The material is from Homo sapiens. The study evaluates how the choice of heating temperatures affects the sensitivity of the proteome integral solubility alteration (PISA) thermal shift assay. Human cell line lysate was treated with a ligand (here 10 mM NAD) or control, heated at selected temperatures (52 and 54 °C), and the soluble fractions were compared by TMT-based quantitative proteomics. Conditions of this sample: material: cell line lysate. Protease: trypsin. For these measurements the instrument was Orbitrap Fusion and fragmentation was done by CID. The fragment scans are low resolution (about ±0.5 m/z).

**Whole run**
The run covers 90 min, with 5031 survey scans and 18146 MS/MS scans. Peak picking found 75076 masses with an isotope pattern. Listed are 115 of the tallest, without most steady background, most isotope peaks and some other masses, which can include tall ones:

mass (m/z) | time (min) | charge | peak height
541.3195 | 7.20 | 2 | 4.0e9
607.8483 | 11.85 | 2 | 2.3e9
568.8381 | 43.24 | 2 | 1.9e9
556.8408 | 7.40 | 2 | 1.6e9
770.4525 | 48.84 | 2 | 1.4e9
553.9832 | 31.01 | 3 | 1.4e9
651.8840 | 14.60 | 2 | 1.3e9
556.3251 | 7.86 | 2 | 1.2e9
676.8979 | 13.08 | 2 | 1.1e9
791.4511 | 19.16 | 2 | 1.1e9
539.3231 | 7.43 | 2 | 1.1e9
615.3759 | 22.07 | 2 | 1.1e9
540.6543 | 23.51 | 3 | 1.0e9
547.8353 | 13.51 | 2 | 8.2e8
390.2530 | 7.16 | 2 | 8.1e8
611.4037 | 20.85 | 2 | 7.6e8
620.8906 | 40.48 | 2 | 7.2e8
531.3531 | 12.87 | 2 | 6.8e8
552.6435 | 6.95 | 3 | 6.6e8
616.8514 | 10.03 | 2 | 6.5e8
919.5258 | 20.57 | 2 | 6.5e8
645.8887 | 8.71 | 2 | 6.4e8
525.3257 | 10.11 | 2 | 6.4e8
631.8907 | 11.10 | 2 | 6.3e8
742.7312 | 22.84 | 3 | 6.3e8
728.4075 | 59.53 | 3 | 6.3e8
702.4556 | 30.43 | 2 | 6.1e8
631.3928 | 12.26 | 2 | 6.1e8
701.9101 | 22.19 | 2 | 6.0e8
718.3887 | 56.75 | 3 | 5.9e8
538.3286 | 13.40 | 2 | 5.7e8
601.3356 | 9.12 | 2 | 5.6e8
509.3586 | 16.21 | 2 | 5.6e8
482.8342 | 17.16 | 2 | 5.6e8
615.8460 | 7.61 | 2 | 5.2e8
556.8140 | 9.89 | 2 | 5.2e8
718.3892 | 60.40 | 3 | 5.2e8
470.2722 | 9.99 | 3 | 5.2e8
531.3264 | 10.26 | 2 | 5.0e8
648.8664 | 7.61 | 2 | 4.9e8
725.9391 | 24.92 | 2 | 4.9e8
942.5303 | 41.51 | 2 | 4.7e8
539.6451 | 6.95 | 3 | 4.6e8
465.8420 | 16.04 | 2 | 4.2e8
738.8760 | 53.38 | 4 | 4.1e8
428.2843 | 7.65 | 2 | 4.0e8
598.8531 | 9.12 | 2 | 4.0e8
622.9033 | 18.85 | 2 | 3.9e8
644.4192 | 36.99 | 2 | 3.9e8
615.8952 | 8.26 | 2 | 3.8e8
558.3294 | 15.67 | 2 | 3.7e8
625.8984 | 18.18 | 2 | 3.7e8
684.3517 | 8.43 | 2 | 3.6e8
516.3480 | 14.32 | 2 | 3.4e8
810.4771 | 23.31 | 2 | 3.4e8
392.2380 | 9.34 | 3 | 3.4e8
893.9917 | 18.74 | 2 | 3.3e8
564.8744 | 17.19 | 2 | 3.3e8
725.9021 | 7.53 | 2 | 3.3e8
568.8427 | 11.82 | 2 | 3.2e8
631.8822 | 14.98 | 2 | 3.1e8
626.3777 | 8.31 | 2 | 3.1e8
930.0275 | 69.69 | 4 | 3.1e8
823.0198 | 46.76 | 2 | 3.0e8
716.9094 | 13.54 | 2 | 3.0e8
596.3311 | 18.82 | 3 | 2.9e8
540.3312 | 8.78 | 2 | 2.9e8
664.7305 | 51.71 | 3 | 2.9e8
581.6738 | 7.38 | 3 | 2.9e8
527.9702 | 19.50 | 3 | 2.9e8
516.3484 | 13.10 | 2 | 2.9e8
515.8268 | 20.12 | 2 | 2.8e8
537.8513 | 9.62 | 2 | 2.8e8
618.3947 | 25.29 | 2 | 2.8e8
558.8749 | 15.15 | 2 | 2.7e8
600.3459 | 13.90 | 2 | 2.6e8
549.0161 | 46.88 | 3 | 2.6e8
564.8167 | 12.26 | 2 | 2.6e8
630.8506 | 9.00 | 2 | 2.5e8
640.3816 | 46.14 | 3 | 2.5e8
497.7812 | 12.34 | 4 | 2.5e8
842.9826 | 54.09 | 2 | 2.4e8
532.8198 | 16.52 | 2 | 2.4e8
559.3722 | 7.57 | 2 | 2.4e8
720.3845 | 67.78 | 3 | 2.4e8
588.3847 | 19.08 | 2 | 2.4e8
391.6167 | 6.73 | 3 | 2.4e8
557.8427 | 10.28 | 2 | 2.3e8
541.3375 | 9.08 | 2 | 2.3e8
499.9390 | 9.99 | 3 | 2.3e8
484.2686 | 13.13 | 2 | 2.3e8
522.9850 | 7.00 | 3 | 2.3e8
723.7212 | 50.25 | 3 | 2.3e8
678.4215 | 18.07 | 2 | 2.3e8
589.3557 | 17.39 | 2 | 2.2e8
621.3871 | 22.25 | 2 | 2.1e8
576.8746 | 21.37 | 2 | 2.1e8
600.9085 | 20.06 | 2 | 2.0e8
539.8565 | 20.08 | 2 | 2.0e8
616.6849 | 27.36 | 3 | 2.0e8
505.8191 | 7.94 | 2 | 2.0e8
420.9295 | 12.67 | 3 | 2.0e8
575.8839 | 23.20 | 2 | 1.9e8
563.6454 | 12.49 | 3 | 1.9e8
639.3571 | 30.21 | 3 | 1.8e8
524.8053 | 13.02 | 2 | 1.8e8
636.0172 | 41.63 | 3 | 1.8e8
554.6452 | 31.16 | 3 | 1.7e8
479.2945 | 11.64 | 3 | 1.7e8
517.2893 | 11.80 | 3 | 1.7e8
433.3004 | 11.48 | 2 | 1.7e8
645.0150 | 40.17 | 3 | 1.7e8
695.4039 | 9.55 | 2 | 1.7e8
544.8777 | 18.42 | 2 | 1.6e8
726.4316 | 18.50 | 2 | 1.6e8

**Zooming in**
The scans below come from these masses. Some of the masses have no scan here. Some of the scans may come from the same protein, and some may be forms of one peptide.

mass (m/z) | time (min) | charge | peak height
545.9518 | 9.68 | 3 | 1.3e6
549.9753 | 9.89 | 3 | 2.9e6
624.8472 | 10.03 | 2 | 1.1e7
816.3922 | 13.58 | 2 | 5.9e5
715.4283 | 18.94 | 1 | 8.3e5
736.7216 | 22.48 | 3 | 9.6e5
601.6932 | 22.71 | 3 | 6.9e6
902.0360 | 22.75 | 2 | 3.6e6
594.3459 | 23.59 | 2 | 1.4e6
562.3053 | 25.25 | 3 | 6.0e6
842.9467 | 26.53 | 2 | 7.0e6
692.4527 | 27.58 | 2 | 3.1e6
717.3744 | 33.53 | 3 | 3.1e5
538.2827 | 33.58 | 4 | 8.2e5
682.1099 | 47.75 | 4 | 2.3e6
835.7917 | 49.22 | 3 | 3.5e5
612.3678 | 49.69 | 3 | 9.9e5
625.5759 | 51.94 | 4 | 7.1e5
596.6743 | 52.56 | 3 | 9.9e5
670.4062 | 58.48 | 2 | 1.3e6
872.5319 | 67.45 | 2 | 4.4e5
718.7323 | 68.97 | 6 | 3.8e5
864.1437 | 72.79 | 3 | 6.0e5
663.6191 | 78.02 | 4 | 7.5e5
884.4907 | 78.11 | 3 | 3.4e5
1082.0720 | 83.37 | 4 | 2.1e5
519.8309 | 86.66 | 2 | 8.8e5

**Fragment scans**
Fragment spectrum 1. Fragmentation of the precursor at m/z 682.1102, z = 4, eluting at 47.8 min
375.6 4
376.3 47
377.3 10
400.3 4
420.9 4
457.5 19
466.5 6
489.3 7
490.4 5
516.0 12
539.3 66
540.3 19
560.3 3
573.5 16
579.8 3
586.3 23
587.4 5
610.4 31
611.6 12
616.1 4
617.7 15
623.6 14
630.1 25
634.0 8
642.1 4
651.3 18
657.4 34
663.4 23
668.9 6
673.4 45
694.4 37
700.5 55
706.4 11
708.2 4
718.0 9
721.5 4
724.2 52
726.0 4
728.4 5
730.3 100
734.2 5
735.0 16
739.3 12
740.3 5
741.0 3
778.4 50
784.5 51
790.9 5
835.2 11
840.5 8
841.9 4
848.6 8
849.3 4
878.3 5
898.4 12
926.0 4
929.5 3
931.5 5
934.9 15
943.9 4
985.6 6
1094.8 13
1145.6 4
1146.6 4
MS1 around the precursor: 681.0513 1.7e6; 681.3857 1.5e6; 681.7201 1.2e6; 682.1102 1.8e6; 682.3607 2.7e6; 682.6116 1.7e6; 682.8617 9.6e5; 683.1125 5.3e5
Possible identities:
1. [TMT6plex]-AVWPTM[Oxidation]VDINSPESLTEAYK[TMT6plex], 0.98
From: Peroxisomal acyl-coenzyme A oxidase 1 (ACOX1, Q15067)
Ion assignments: 376.3 is y1; 377.3 is y1 isotope; 400.3 is b2; 420.9 is y5^2+; 516.0 is b7^2+; 539.3 is y2; 540.3 is y2 isotope; 586.3 is b3; 587.4 is b3 isotope; 610.4 is y3; 634.0 is y9^2+; 730.3 is b11^2+; 739.3 is y4; 740.3 is y4 isotope; 784.5 is b5; 790.9 is y12^2+; 840.5 is y5; 848.6 is y13^2+; 898.4 is y14^2+; 931.5 is b6; 934.9 is b15-18^2+ or b15-17^2+; 1145.6 is b8

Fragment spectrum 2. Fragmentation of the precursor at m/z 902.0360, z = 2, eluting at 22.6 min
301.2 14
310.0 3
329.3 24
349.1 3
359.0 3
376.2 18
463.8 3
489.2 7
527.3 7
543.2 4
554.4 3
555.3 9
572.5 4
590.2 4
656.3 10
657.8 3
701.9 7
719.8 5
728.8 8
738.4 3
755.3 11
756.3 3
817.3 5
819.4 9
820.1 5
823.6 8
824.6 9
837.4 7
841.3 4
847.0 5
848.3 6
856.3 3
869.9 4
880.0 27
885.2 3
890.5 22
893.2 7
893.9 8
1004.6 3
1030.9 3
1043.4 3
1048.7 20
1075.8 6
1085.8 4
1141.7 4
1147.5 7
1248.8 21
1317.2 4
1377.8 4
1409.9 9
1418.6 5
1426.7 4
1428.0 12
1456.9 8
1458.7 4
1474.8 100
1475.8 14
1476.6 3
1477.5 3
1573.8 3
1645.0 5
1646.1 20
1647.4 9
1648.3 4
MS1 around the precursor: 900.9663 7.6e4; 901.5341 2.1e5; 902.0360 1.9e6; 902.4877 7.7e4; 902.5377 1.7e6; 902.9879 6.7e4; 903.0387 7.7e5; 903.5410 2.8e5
Possible identities:
1. [TMT6plex]-VPETVSAATQTIK[TMT6plex], 0.99
From: TP53-binding protein 1 (TP53BP1, Q12888)
Ion assignments: 301.2 is a1; 329.3 is b1; 376.2 is y1; 489.2 is y2; 527.3 is a3; 555.3 is b3; 572.5 is y3-18; 590.2 is y3; 656.3 is b4; 755.3 is b5; 756.3 is b5 isotope; 819.4 is y5; 824.6 is b6-18; 890.5 is y6; 893.2 is precursor-18^2+; 893.9 is precursor-17^2+; 1048.7 is y8; 1147.5 is y9; 1248.8 is y10; 1377.8 is y11; 1409.9 is b12-18; 1428.0 is b12; 1456.9 is y12-18; 1474.8 is y12; 1475.8 is y12 isotope

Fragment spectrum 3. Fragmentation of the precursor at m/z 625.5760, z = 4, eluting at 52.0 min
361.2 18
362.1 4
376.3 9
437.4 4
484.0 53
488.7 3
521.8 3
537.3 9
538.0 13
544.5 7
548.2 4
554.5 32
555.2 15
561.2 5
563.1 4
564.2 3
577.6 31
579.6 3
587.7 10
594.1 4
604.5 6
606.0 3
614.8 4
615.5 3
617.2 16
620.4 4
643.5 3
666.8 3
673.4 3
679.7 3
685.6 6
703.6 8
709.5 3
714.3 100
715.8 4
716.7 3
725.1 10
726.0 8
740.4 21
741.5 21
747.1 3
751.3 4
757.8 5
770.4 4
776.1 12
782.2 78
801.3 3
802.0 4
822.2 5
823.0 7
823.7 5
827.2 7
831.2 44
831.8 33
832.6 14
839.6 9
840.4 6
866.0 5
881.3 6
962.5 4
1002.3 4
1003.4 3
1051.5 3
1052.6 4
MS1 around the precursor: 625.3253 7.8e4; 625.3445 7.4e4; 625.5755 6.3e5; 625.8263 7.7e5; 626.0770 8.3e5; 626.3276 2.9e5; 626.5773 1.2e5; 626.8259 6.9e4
Possible identities: unidentified

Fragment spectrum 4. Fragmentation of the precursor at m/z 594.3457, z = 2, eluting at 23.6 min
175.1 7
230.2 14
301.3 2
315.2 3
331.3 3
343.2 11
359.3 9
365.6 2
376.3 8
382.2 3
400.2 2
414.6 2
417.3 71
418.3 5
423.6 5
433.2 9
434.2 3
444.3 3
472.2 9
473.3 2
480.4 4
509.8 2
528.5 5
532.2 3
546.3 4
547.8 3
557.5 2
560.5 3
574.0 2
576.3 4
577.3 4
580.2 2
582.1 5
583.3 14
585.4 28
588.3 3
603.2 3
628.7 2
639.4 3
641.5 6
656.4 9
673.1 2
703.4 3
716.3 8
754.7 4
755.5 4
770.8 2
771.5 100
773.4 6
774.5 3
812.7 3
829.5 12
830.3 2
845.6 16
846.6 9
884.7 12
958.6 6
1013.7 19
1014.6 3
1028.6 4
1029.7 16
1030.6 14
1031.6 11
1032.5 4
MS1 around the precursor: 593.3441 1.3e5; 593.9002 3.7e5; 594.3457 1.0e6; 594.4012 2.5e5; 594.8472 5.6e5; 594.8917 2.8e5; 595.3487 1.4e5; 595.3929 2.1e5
Possible identities:
1. [TMT6plex]-ELLADLER, 0.99
From: ATP-dependent DNA helicase Q5 (RECQL5, O94762)
Ion assignments: 175.1 is y1; 331.3 is a1; 359.3 is b1; 400.2 is y3-17; 417.3 is y3; 418.3 is y3 isotope; 444.3 is a2; 472.2 is b2; 473.3 is b2 isotope; 532.2 is y4; 557.5 is a3; 585.4 is b3; 656.4 is b4; 716.3 is y6; 771.5 is b5; 829.5 is y7; 830.3 is y7 isotope; 1013.7 is b7; 1014.6 is b7 isotope

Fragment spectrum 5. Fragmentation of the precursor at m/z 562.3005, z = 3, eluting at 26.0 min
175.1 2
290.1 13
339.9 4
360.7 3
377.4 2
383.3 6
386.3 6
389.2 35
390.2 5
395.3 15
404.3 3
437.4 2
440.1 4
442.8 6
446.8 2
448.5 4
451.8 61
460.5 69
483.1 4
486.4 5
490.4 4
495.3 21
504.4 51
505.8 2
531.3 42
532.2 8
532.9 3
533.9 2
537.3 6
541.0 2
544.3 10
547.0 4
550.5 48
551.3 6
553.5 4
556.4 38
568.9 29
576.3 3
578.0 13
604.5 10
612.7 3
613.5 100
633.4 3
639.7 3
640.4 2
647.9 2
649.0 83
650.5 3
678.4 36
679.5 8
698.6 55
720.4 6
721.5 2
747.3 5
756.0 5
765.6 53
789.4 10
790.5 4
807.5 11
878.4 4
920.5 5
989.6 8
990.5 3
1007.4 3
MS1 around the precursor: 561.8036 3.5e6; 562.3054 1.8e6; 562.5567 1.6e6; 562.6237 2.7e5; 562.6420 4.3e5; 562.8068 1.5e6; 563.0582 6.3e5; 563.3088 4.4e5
Possible identities:
1. [TMT6plex]-FAQGSSLSFAAVDR, 0.99
From: Inactive tyrosine-protein kinase 7 (PTK7, Q13308)
Ion assignments: 175.1 is y1; 290.1 is y2; 377.4 is b1; 383.3 is y7^2+; 389.2 is y3; 390.2 is y3 isotope; 451.8 is b7-18^2+; 460.5 is y4 or b7^2+; 495.3 is b8-18^2+; 504.4 is b8^2+; 531.3 is y5; 532.2 is y5 isotope; 556.4 is precursor-18^3+; 568.9 is b9-18^2+; 576.3 is b3; 578.0 is b9^2+; 604.5 is b10-18^2+; 613.5 is b10^2+; 633.4 is b4; 649.0 is b11^2+; 678.4 is y6; 679.5 is y6 isotope; 698.6 is b12^2+; 720.4 is b5; 721.5 is b5 isotope; 756.0 is b13^2+; 765.6 is y7; 789.4 is b6-18; 807.5 is b6; 878.4 is y8; 920.5 is b7; 989.6 is b8-18; 990.5 is b8-18 isotope; 1007.4 is b8

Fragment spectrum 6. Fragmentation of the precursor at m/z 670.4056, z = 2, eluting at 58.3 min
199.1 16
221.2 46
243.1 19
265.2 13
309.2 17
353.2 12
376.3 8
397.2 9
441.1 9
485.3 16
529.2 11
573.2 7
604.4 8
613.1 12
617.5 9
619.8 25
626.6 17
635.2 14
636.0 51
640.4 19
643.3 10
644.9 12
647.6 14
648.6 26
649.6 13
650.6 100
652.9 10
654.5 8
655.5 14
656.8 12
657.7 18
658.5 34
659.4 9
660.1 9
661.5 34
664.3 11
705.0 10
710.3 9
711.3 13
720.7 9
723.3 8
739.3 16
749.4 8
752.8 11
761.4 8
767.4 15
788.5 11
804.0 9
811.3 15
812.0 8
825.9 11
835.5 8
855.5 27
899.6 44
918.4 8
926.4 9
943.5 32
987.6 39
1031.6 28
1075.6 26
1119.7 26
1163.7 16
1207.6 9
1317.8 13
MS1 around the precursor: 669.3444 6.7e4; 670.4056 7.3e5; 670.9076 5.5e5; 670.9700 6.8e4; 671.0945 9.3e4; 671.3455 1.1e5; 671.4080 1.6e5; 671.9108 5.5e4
Possible identities: no peptide assigned

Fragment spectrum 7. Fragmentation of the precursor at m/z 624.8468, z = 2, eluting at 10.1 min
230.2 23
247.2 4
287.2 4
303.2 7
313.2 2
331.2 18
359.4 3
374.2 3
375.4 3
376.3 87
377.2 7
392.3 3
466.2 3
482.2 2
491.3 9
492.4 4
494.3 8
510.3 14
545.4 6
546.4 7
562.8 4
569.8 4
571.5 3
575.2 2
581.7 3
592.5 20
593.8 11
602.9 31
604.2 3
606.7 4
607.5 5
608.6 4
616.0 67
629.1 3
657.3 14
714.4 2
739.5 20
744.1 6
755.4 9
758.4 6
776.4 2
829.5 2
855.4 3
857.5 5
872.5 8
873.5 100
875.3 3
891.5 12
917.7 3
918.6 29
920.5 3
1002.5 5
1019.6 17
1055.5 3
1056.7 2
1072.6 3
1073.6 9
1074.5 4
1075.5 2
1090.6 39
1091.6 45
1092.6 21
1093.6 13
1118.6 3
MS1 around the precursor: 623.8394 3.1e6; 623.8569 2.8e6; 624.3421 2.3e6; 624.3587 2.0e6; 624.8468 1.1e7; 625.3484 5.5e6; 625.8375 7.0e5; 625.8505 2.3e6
Possible identities: no reliable match

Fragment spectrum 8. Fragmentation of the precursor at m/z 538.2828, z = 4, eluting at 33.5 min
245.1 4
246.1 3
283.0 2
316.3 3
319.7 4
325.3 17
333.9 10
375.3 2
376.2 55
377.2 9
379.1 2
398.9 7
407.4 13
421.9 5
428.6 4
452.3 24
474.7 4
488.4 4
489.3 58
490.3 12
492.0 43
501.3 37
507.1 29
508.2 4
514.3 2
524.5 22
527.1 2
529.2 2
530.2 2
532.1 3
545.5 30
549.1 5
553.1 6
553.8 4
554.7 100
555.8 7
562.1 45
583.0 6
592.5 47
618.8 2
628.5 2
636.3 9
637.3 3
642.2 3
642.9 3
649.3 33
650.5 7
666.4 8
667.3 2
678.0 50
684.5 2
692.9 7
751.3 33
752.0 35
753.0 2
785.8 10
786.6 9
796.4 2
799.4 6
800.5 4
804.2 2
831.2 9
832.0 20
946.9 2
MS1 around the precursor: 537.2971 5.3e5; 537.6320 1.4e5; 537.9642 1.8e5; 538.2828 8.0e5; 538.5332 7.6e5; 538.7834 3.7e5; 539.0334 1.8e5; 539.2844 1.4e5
Possible identities:
1. [TMT6plex]-FHPEHFVC[Carbamidomethyl]AFC[Carbamidomethyl]LK[TMT6plex], 0.99
From: Paxillin (PXN, P49023)
Ion assignments: 325.3 is y3^2+; 376.2 is y1; 452.3 is b9^3+; 489.3 is y2; 490.3 is y2 isotope; 501.3 is b10^3+; 554.7 is b11^3+; 562.1 is b7^2+; 592.5 is b12^3+; 642.2 is b8^2+; 649.3 is y3; 678.0 is b9^2+; 751.3 is b10^2+; 796.4 is y4; 831.2 is b11^2+

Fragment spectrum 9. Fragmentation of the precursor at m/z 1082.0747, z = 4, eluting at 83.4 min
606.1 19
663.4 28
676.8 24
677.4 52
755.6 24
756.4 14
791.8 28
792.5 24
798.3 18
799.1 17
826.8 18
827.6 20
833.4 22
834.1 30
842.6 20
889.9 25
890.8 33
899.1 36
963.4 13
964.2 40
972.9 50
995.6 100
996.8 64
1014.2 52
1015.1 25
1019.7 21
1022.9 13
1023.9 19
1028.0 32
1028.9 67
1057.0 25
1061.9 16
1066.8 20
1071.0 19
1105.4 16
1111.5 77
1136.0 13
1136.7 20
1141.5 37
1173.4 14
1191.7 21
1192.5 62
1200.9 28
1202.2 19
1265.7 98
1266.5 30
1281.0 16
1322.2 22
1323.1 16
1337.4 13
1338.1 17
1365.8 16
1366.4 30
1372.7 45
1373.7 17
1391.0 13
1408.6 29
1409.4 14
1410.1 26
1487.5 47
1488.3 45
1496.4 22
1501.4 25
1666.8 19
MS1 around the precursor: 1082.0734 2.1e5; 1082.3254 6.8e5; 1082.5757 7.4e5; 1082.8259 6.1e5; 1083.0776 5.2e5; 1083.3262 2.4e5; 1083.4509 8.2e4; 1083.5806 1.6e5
Possible identities:
1. [TMT6plex]-TNAANIHSGDDWATLFTLLEC[Carbamidomethyl]IGSGVK[TMT6plex]PPAALQATAR, 0.90
From: Golgi-specific brefeldin A-resistance guanine nucleotide exchange factor 1 (GBF1, Q92538)
Ion assignments: 606.1 is b10^2+; 663.4 is b11^2+; 756.4 is b12^2+; 791.8 is b13^2+; 842.6 is b14^2+; 899.1 is b15^2+; 972.9 is b16^2+; 995.6 is y10; 1022.9 is b17^2+; 1028.0 is y18^2+; 1136.0 is b19^2+; 1141.5 is y20^2+; 1191.7 is y21^2+ or b20-18^2+; 1200.9 is b20^2+; 1265.7 is y22^2+; 1281.0 is b21^2+; 1322.2 is y23^2+; 1337.4 is b22^2+; 1365.8 is b23^2+; 1372.7 is y24^2+; 1409.4 is b24^2+; 1487.5 is b26^2+; 1666.8 is b14-17

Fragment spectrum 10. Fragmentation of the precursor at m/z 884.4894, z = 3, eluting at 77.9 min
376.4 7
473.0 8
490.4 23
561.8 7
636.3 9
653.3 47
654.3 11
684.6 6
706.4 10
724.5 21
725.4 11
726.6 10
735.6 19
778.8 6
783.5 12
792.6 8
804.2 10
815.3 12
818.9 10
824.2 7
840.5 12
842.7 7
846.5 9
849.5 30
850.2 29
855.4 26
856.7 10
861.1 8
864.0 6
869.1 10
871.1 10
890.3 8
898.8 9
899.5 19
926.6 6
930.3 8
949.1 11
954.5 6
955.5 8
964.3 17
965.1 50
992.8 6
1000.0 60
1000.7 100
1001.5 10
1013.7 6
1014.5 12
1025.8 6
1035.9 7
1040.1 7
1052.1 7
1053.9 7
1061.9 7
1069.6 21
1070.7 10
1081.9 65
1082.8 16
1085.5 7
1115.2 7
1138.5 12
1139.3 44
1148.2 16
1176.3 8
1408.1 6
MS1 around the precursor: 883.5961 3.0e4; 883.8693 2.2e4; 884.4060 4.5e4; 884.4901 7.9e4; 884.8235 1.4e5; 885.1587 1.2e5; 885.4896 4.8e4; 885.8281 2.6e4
Possible identities:
1. [TMT6plex]-HYLPLSSILDTLDVMAYNK[TMT6plex], 0.99
From: Beta-hexosaminidase subunit alpha (HEXA, P06865)
Ion assignments: 376.4 is y1; 490.4 is y2; 636.3 is y3-17; 653.3 is y3; 654.3 is y3 isotope; 706.4 is y4-18; 724.5 is y4; 725.4 is y4 isotope; 735.6 is b11^2+; 840.5 is b13-18^2+; 849.5 is b13^2+; 855.4 is y5; 856.7 is y13^2+; 899.5 is b14^2+; 954.5 is y6; 955.5 is b15-18^2+; 1000.0 is b16^2+; 1061.9 is y17^2+; 1069.6 is y7; 1070.7 is y7 isotope; 1081.9 is b17^2+; 1138.5 is b18^2+

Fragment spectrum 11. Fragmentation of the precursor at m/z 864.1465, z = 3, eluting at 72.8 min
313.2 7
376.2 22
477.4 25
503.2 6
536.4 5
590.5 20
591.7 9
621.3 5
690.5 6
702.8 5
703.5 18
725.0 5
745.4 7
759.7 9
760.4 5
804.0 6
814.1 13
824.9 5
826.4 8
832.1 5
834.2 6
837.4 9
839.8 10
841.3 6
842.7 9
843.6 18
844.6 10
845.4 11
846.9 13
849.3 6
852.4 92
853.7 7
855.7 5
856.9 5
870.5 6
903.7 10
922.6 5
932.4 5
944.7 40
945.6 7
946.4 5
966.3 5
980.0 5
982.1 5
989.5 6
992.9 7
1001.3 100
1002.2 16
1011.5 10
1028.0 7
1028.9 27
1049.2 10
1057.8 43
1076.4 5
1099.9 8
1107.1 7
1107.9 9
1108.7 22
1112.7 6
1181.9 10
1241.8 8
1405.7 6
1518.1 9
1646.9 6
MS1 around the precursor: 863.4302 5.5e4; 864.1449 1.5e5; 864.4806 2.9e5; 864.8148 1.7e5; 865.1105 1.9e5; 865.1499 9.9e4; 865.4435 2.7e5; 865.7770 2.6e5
Possible identities:
1. [TMT6plex]-TELGSFFTEYLQNQLLTK[TMT6plex], 0.99
From: Proline-rich protein 5 (PRR5, P85299)
Ion assignments: 376.2 is y1; 477.4 is y2; 590.5 is y3; 621.3 is b9^2+; 702.8 is b10^2+; 703.5 is y4; 759.7 is b11^2+; 944.7 is b14^2+; 1001.3 is b15^2+; 1011.5 is b7; 1057.8 is b16^2+; 1107.9 is b17^2+; 1112.7 is b8

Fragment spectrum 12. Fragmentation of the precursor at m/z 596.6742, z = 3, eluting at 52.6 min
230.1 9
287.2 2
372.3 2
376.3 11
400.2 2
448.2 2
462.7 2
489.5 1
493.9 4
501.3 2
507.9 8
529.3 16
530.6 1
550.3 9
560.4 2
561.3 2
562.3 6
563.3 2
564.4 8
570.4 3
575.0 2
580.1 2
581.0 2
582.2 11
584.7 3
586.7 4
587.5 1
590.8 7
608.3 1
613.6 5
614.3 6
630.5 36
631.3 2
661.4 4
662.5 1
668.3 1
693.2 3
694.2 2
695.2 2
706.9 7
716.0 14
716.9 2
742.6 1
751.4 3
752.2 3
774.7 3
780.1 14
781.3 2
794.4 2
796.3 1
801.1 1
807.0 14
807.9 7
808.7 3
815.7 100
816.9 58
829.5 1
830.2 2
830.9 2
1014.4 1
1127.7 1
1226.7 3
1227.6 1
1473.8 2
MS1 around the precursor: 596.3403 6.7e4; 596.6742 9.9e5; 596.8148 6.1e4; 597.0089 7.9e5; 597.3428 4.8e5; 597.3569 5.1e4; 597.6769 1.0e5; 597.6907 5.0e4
Possible identities: unassigned

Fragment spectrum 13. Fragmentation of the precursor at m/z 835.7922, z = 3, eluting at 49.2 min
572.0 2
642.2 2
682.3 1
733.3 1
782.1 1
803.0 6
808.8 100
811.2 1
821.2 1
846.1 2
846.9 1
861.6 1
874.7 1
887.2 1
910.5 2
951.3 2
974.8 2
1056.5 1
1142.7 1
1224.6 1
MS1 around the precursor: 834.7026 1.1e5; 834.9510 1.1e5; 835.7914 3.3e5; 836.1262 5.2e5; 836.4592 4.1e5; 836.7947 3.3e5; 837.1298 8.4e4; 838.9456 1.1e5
Possible identities: unidentified

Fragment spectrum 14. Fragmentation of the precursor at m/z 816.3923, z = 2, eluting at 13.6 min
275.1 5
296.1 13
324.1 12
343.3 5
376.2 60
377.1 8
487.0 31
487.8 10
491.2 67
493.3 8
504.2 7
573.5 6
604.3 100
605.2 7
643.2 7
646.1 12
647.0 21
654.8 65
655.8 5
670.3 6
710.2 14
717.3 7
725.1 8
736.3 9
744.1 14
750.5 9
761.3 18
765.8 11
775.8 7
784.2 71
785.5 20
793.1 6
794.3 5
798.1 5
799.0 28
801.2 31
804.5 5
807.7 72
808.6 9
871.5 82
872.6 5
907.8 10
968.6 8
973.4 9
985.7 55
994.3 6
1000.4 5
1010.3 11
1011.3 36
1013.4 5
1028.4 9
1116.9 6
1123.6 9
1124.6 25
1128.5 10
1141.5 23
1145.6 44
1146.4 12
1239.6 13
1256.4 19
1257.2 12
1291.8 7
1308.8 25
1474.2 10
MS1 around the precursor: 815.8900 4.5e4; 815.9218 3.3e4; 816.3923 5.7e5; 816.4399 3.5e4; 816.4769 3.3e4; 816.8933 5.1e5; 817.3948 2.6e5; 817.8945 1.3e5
Possible identities:
1. C[Carbamidomethyl]YYC[Carbamidomethyl]NGPILDK[TMT6plex], 0.99
From: Paxillin (PXN, P49023)
Ion assignments: 296.1 is a2; 324.1 is b2; 376.2 is y1; 377.1 is y1 isotope; 487.0 is b3; 491.2 is y2; 493.3 is y7^2+; 573.5 is y8^2+; 604.3 is y3; 605.2 is y3 isotope; 647.0 is b4; 654.8 is y9^2+; 717.3 is y4; 736.3 is y10^2+; 744.1 is b5-17; 761.3 is b5; 801.2 is b6-17; 807.7 is precursor-18^2+; 871.5 is y6; 872.6 is y6 isotope; 968.6 is y7-17; 985.7 is y7; 1000.4 is a8; 1010.3 is b8-18; 1011.3 is b8-17; 1028.4 is b8; 1123.6 is b9-18; 1124.6 is b9-17; 1128.5 is y8-17; 1141.5 is b9; 1145.6 is y8; 1146.4 is y8 isotope; 1256.4 is b10; 1257.2 is b10 isotope; 1291.8 is y9-17; 1308.8 is y9

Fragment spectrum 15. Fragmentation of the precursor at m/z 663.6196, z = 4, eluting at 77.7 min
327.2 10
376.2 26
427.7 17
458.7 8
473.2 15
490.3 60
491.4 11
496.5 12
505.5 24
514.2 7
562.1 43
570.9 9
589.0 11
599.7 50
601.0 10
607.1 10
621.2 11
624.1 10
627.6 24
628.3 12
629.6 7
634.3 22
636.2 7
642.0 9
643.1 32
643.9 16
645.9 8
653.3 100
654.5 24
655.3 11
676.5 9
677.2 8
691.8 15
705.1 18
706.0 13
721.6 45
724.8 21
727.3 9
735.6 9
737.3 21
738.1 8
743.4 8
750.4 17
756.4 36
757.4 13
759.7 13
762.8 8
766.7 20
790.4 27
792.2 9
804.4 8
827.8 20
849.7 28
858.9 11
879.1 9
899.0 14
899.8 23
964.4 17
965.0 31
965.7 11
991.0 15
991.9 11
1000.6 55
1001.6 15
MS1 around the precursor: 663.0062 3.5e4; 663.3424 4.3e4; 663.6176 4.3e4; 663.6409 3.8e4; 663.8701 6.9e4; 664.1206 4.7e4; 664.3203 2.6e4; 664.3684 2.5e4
The same neutral mass as scan 10, in a different charge state and at about the same time. The peaks in common include that scan's b11^2+, b14^2+, y1, y2 and y3.
Possible identities:
1. [TMT6plex]-HYLPLSSILDTLDVMAYNK[TMT6plex], 0.99
From: Beta-hexosaminidase subunit alpha (HEXA, P06865)
Ion assignments: 376.2 is y1; 473.2 is y2-17; 490.3 is y2; 491.4 is y2 isotope; 514.2 is b7^2+; 570.9 is b8^2+; 627.6 is b9^2+; 653.3 is y3; 654.5 is y3 isotope; 735.6 is b11^2+; 756.4 is y11^2+; 792.2 is b12^2+; 899.0 is b14^2+; 965.0 is b15^2+; 991.0 is b16-18^2+

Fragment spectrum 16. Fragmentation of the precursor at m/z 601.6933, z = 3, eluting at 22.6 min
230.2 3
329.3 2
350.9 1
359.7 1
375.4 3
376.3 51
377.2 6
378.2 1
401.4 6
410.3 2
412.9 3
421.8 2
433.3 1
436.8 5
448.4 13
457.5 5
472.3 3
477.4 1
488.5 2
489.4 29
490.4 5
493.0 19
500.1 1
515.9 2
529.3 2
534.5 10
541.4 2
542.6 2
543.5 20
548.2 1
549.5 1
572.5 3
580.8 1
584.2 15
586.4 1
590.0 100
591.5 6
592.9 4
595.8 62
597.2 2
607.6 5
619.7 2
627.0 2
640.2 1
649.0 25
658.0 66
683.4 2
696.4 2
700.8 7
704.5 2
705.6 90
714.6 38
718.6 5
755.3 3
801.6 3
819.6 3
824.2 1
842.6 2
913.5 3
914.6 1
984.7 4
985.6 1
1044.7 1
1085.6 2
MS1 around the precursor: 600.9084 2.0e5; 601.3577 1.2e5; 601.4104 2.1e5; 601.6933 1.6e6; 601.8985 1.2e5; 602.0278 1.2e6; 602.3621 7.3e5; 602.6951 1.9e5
The same neutral mass as scan 2, at another charge and at about the same time. Shared peaks include scan 2's b5, y1, y2 and y5.
Possible identities:
1. [TMT6plex]-VPETVSAATQTIK[TMT6plex], 0.99
From: TP53-binding protein 1 (TP53BP1, Q12888)
Ion assignments: 376.3 is y1; 377.2 is y1 isotope; 412.9 is b6-18^2+; 421.8 is b6^2+; 436.8 is y6-18^2+; 448.4 is b7-18^2+; 457.5 is b7^2+; 489.4 is y2; 490.4 is y2 isotope; 493.0 is b8^2+; 534.5 is b9-18^2+; 543.5 is b9^2+; 572.5 is y3-18; 595.8 is precursor-18^3+; 607.6 is b10^2+; 649.0 is b11-18^2+; 658.0 is b11^2+; 705.6 is b12-18^2+; 714.6 is b12^2+; 718.6 is y4; 755.3 is b5; 801.6 is y5-18; 819.6 is y5; 842.6 is b6; 913.5 is b7; 914.6 is b7 isotope; 984.7 is b8; 985.6 is b8 isotope

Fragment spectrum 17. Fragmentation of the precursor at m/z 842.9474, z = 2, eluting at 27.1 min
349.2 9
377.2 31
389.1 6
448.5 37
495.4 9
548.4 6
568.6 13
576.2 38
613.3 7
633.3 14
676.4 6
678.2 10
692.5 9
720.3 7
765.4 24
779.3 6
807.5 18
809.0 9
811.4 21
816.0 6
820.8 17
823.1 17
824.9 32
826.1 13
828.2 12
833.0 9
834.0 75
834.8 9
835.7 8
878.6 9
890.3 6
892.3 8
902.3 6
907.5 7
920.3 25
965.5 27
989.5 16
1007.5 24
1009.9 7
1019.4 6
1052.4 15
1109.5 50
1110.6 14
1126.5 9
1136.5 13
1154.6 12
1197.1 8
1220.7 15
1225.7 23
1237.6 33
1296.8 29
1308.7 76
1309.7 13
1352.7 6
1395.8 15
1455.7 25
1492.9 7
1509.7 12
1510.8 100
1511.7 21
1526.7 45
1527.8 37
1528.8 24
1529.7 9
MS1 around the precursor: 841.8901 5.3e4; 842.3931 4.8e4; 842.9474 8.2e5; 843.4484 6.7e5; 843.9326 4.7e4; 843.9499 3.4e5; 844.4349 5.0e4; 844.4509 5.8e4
The same neutral mass as scan 5, at another charge. Recurring here: scan 5's b3, b4, b5, b6, b8, y3, y7 and y8.
Possible identities:
1. [TMT6plex]-FAQGSSLSFAAVDR, 0.99
From: Inactive tyrosine-protein kinase 7 (PTK7, Q13308)
Ion assignments: 349.2 is a1; 377.2 is b1; 389.1 is y3; 448.5 is b2; 548.4 is a3; 576.2 is b3; 633.3 is b4; 720.3 is b5; 765.4 is y7; 779.3 is a6; 807.5 is b6; 834.0 is precursor-18^2+; 878.6 is y8; 965.5 is y9; 989.5 is b8-18; 1007.5 is b8; 1052.4 is y10; 1109.5 is y11; 1110.6 is y11 isotope; 1136.5 is b9-18; 1154.6 is b9; 1220.7 is y12-17; 1225.7 is b10; 1237.6 is y12; 1296.8 is b11; 1308.7 is y13; 1309.7 is y13 isotope; 1395.8 is b12; 1492.9 is b13-18; 1510.8 is b13; 1511.7 is b13 isotope

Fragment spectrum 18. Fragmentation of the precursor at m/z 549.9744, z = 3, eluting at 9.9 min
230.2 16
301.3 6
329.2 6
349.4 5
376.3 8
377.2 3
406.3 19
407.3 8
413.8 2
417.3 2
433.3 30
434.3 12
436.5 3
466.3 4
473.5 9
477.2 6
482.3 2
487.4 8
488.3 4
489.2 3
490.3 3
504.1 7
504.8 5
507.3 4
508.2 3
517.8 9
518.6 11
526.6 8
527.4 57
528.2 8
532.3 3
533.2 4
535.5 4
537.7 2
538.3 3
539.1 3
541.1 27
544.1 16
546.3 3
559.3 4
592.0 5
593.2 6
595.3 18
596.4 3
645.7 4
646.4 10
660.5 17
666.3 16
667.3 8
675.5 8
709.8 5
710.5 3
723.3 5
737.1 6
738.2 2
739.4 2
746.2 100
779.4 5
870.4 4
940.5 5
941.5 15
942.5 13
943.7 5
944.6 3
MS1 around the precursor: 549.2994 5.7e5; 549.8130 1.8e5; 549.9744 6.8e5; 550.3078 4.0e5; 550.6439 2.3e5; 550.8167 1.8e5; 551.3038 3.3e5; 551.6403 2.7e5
Possible identities:
1. [TMT6plex]-VHELNEEIGK[TMT6plex], carrying a sodium ion in place of a proton (+21.982 Da) at an undetermined site, 0.90
From: Putative RNA-binding protein Luc7-like 1 (LUC7L, Q9NQ29) (or a close relative)
Ion assignments: 301.3 is a1; 329.2 is b1; 376.3 is y1; 413.8 is y5^2+; 433.3 is y2; 434.3 is y2 isotope; 466.3 is b2; 487.4 is b6^2+; 527.4 is y7^2+; 544.1 is precursor-18^3+; 546.3 is y3; 592.0 is y8^2+; 595.3 is b3; 596.4 is b3 isotope; 660.5 is y9^2+; 675.5 is y4; 940.5 is y6

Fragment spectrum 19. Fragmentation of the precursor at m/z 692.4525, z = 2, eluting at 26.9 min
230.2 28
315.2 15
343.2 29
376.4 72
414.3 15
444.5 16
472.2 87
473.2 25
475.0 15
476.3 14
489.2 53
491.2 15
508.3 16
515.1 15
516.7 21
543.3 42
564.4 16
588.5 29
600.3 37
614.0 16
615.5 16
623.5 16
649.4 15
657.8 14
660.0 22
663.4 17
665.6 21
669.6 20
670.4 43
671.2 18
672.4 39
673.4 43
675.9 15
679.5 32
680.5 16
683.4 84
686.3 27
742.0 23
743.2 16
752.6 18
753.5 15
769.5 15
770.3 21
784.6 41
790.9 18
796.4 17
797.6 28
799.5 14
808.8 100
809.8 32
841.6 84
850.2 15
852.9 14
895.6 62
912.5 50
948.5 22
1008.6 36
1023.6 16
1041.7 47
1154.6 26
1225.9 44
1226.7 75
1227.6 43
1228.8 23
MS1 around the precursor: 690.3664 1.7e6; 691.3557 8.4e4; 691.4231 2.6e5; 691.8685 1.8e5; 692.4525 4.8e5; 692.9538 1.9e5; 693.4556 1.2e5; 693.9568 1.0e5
Possible identities:
1. [TMT6plex]-IEAGPVVLK[TMT6plex], 0.99
From: Inactive tyrosine-protein kinase 7 (PTK7, Q13308)
Ion assignments: 315.2 is a1; 343.2 is b1; 376.4 is y1; 444.5 is a2; 472.2 is b2; 473.2 is b2 isotope; 489.2 is y2; 543.3 is b3; 588.5 is y3; 600.3 is b4; 683.4 is precursor-18^2+; 784.6 is y5; 796.4 is b6; 841.6 is y6; 895.6 is b7; 912.5 is y7; 1008.6 is b8; 1023.6 is y8-18; 1041.7 is y8

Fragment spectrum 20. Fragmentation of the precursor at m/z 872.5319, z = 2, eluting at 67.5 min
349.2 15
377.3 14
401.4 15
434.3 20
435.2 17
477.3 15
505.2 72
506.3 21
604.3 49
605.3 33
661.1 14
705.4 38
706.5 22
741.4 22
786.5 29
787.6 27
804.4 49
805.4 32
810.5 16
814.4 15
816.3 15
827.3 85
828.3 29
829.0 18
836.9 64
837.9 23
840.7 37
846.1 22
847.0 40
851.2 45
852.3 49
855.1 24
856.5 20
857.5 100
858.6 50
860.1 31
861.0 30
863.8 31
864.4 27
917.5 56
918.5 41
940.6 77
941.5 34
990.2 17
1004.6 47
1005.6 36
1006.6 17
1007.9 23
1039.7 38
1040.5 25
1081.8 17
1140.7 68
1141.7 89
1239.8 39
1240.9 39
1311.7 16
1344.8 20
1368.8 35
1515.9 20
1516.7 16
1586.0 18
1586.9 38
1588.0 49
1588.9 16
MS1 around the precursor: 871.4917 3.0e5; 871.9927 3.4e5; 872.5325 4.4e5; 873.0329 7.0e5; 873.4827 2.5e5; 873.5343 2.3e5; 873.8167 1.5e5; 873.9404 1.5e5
Possible identities:
1. [TMT6plex]-FGAVTVISPLELIR, 0.99
From: Mitochondrial glutathione transporter SLC25A40 (SLC25A40, Q8TBP6)
Ion assignments: 349.2 is a1; 377.3 is b1; 401.4 is y3; 434.3 is b2; 477.3 is a3; 505.2 is b3; 506.3 is b3 isotope; 604.3 is b4; 705.4 is b5; 706.5 is b5 isotope; 786.5 is b6-18; 804.4 is b6; 805.4 is b6 isotope; 810.5 is y7-17; 827.3 is y7; 828.3 is y7 isotope; 863.8 is precursor-18^2+; 917.5 is b7; 918.5 is b7 isotope; 940.6 is y8; 941.5 is y8 isotope; 1004.6 is b8; 1005.6 is b8 isotope; 1039.7 is y9; 1040.5 is y9 isotope; 1140.7 is y10; 1239.8 is y11

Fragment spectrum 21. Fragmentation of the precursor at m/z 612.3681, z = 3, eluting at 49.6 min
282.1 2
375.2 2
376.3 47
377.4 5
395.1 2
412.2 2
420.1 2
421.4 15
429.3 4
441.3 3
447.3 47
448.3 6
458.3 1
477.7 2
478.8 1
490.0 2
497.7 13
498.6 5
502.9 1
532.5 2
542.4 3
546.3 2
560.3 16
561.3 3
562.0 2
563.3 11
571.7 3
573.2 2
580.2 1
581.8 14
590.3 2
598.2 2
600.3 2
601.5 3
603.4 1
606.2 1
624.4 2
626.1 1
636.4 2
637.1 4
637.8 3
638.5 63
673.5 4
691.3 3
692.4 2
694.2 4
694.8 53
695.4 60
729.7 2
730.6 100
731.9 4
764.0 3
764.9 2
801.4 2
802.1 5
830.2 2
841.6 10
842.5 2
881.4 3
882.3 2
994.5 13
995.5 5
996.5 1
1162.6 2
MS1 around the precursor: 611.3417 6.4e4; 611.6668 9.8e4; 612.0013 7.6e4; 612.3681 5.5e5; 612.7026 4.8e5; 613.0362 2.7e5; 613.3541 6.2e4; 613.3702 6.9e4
Possible identities:
1. [TMT6plex]-SLC[Carbamidomethyl]YQLPALLAK[TMT6plex], 0.99
From: ATP-dependent DNA helicase Q5 (RECQL5, O94762)
Ion assignments: 376.3 is y1; 377.4 is y1 isotope; 421.4 is y6^2+; 429.3 is y2-18; 447.3 is y2; 448.3 is y2 isotope; 497.7 is b6^2+; 546.3 is b7^2+; 560.3 is y3; 561.3 is y3 isotope; 581.8 is b8^2+; 590.3 is b3; 638.5 is b9^2+; 673.5 is y4; 694.8 is b10^2+; 730.6 is b11^2+; 841.6 is y6; 842.5 is y6 isotope; 881.4 is b5; 882.3 is b5 isotope; 994.5 is b6; 995.5 is b6 isotope; 1162.6 is b8

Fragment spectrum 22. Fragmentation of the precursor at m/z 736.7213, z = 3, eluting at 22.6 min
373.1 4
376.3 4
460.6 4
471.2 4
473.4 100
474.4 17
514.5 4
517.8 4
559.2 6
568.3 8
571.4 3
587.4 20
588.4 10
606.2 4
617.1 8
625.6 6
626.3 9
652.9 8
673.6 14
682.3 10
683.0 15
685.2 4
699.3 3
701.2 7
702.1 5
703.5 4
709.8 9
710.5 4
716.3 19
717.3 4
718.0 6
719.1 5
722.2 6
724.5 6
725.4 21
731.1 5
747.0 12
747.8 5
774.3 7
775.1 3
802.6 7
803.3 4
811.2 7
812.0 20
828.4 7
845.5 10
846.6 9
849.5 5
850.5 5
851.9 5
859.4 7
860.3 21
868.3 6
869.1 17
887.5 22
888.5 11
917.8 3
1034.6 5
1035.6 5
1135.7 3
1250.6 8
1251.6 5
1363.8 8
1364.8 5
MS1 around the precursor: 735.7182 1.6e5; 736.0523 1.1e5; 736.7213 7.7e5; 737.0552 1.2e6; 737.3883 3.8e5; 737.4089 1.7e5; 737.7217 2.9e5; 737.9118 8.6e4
Possible identities:
1. [TMT6plex]-LSESGAIM[Oxidation]TDLEENPK[TMT6plex], 0.99
From: Phosducin-like protein 3 (PDCL3, Q9H2J4)
Ion assignments: 376.3 is y1; 473.4 is y2; 474.4 is y2 isotope; 517.8 is b8^2+; 568.3 is b9^2+; 587.4 is y3; 617.1 is b10-18^2+; 673.6 is b11-18^2+; 682.3 is b11^2+; 703.5 is b5; 716.3 is y4; 717.3 is y4 isotope; 718.0 is y10^2+; 747.0 is b12^2+; 774.3 is b6; 775.1 is b6 isotope; 845.5 is y5; 887.5 is b7; 888.5 is b7 isotope; 1034.6 is b8; 1135.7 is b9; 1250.6 is b10; 1251.6 is b10 isotope; 1363.8 is b11; 1364.8 is b11 isotope

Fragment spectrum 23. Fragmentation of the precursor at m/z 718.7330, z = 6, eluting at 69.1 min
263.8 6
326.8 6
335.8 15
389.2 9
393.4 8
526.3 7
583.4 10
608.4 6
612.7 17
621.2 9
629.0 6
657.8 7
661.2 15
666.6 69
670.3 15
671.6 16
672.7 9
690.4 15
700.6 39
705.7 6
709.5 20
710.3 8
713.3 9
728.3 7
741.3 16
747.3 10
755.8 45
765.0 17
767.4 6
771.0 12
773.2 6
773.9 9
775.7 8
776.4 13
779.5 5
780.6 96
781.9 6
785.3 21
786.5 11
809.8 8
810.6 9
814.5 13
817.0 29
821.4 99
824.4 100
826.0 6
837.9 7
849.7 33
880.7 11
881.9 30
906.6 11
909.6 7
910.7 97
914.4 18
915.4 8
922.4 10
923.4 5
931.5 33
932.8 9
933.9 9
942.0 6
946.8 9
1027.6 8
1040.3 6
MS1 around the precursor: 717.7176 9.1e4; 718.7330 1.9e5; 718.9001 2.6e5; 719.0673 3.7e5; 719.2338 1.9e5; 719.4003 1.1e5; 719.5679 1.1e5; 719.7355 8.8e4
Possible identities:
1. [TMT6plex]-QGGLGPIRIPLLSDLTHQISK[TMT6plex]DYGVYLEDSGHTLR, 0.99
From: Peroxiredoxin-4 (PRDX4, Q13162)
Ion assignments: 263.8 is y4^2+; 335.8 is y6^2+; 389.2 is y3; 393.4 is y7^2+; 526.3 is y4; 583.4 is y5; 666.6 is b11^2+; 670.3 is y6; 709.5 is b18^3+; 728.3 is y17^3+; 747.3 is b19^3+; 755.8 is y13^2+; 767.4 is y7-18; 771.0 is y18^3+; 776.4 is b20^3+; 785.3 is y7; 786.5 is y7 isotope; 824.4 is b14^2+ or a7; 880.7 is b15^2+; 914.4 is y8; 915.4 is y8 isotope; 931.5 is b16^2+; 1027.6 is y9

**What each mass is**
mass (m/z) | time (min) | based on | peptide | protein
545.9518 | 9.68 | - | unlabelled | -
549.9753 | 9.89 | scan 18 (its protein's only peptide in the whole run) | [TMT6plex]-VHELNEEIGK[TMT6plex] with a sodium ion in place of a proton (+21.982 Da) (unlocalised) | LUC7L (or a close relative) (rests on one peptide)
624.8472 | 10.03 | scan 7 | unlabelled | -
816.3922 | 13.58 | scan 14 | C[Carbamidomethyl]YYC[Carbamidomethyl]NGPILDK[TMT6plex] | PXN
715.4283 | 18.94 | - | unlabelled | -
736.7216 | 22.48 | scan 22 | [TMT6plex]-LSESGAIM[Oxidation]TDLEENPK[TMT6plex] | PDCL3
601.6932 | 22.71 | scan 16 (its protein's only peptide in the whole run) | [TMT6plex]-VPETVSAATQTIK[TMT6plex] | TP53BP1 (rests on one peptide)
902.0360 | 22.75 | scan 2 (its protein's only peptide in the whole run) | [TMT6plex]-VPETVSAATQTIK[TMT6plex] | TP53BP1 (rests on one peptide)
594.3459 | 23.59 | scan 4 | [TMT6plex]-ELLADLER | RECQL5
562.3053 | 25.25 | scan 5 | [TMT6plex]-FAQGSSLSFAAVDR | PTK7
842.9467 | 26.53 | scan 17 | [TMT6plex]-FAQGSSLSFAAVDR | PTK7
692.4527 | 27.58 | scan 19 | [TMT6plex]-IEAGPVVLK[TMT6plex] | PTK7
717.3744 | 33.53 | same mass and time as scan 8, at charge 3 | [TMT6plex]-FHPEHFVC[Carbamidomethyl]AFC[Carbamidomethyl]LK[TMT6plex] | PXN
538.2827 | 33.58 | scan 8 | [TMT6plex]-FHPEHFVC[Carbamidomethyl]AFC[Carbamidomethyl]LK[TMT6plex] | PXN
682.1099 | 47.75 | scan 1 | [TMT6plex]-AVWPTM[Oxidation]VDINSPESLTEAYK[TMT6plex] | ACOX1
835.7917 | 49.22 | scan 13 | unlabelled | -
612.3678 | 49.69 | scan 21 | [TMT6plex]-SLC[Carbamidomethyl]YQLPALLAK[TMT6plex] | RECQL5
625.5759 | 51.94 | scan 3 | unlabelled | -
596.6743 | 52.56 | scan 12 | unlabelled | -
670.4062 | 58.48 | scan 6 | unlabelled | -
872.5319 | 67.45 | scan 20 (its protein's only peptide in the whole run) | [TMT6plex]-FGAVTVISPLELIR | SLC25A40 (rests on one peptide)
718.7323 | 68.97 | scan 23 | [TMT6plex]-QGGLGPIRIPLLSDLTHQISK[TMT6plex]DYGVYLEDSGHTLR | PRDX4
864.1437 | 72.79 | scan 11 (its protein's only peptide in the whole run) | [TMT6plex]-TELGSFFTEYLQNQLLTK[TMT6plex] | PRR5 (rests on one peptide)
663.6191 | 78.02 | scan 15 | [TMT6plex]-HYLPLSSILDTLDVMAYNK[TMT6plex] | HEXA
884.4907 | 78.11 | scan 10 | [TMT6plex]-HYLPLSSILDTLDVMAYNK[TMT6plex] | HEXA
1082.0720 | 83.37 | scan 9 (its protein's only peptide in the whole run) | [TMT6plex]-TNAANIHSGDDWATLFTLLEC[Carbamidomethyl]IGSGVK[TMT6plex]PPAALQATAR | GBF1 (rests on one peptide)
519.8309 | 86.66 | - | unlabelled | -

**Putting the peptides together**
- Scans 4 and 21: 2 peptides of ATP-dependent DNA helicase Q5 (RECQL5, O94762). These scans cover residues 59-70 and 111-118 of its 991 residues.
- Scans 5, 17 and 19: 2 peptides of Inactive tyrosine-protein kinase 7 (PTK7, Q13308). These scans cover residues 79-92 and 124-132 of its 1070 residues.
- Scans 8 and 14: 2 peptides of Paxillin (PXN, P49023). These scans cover residues 417-427 and 554-566 of its 591 residues.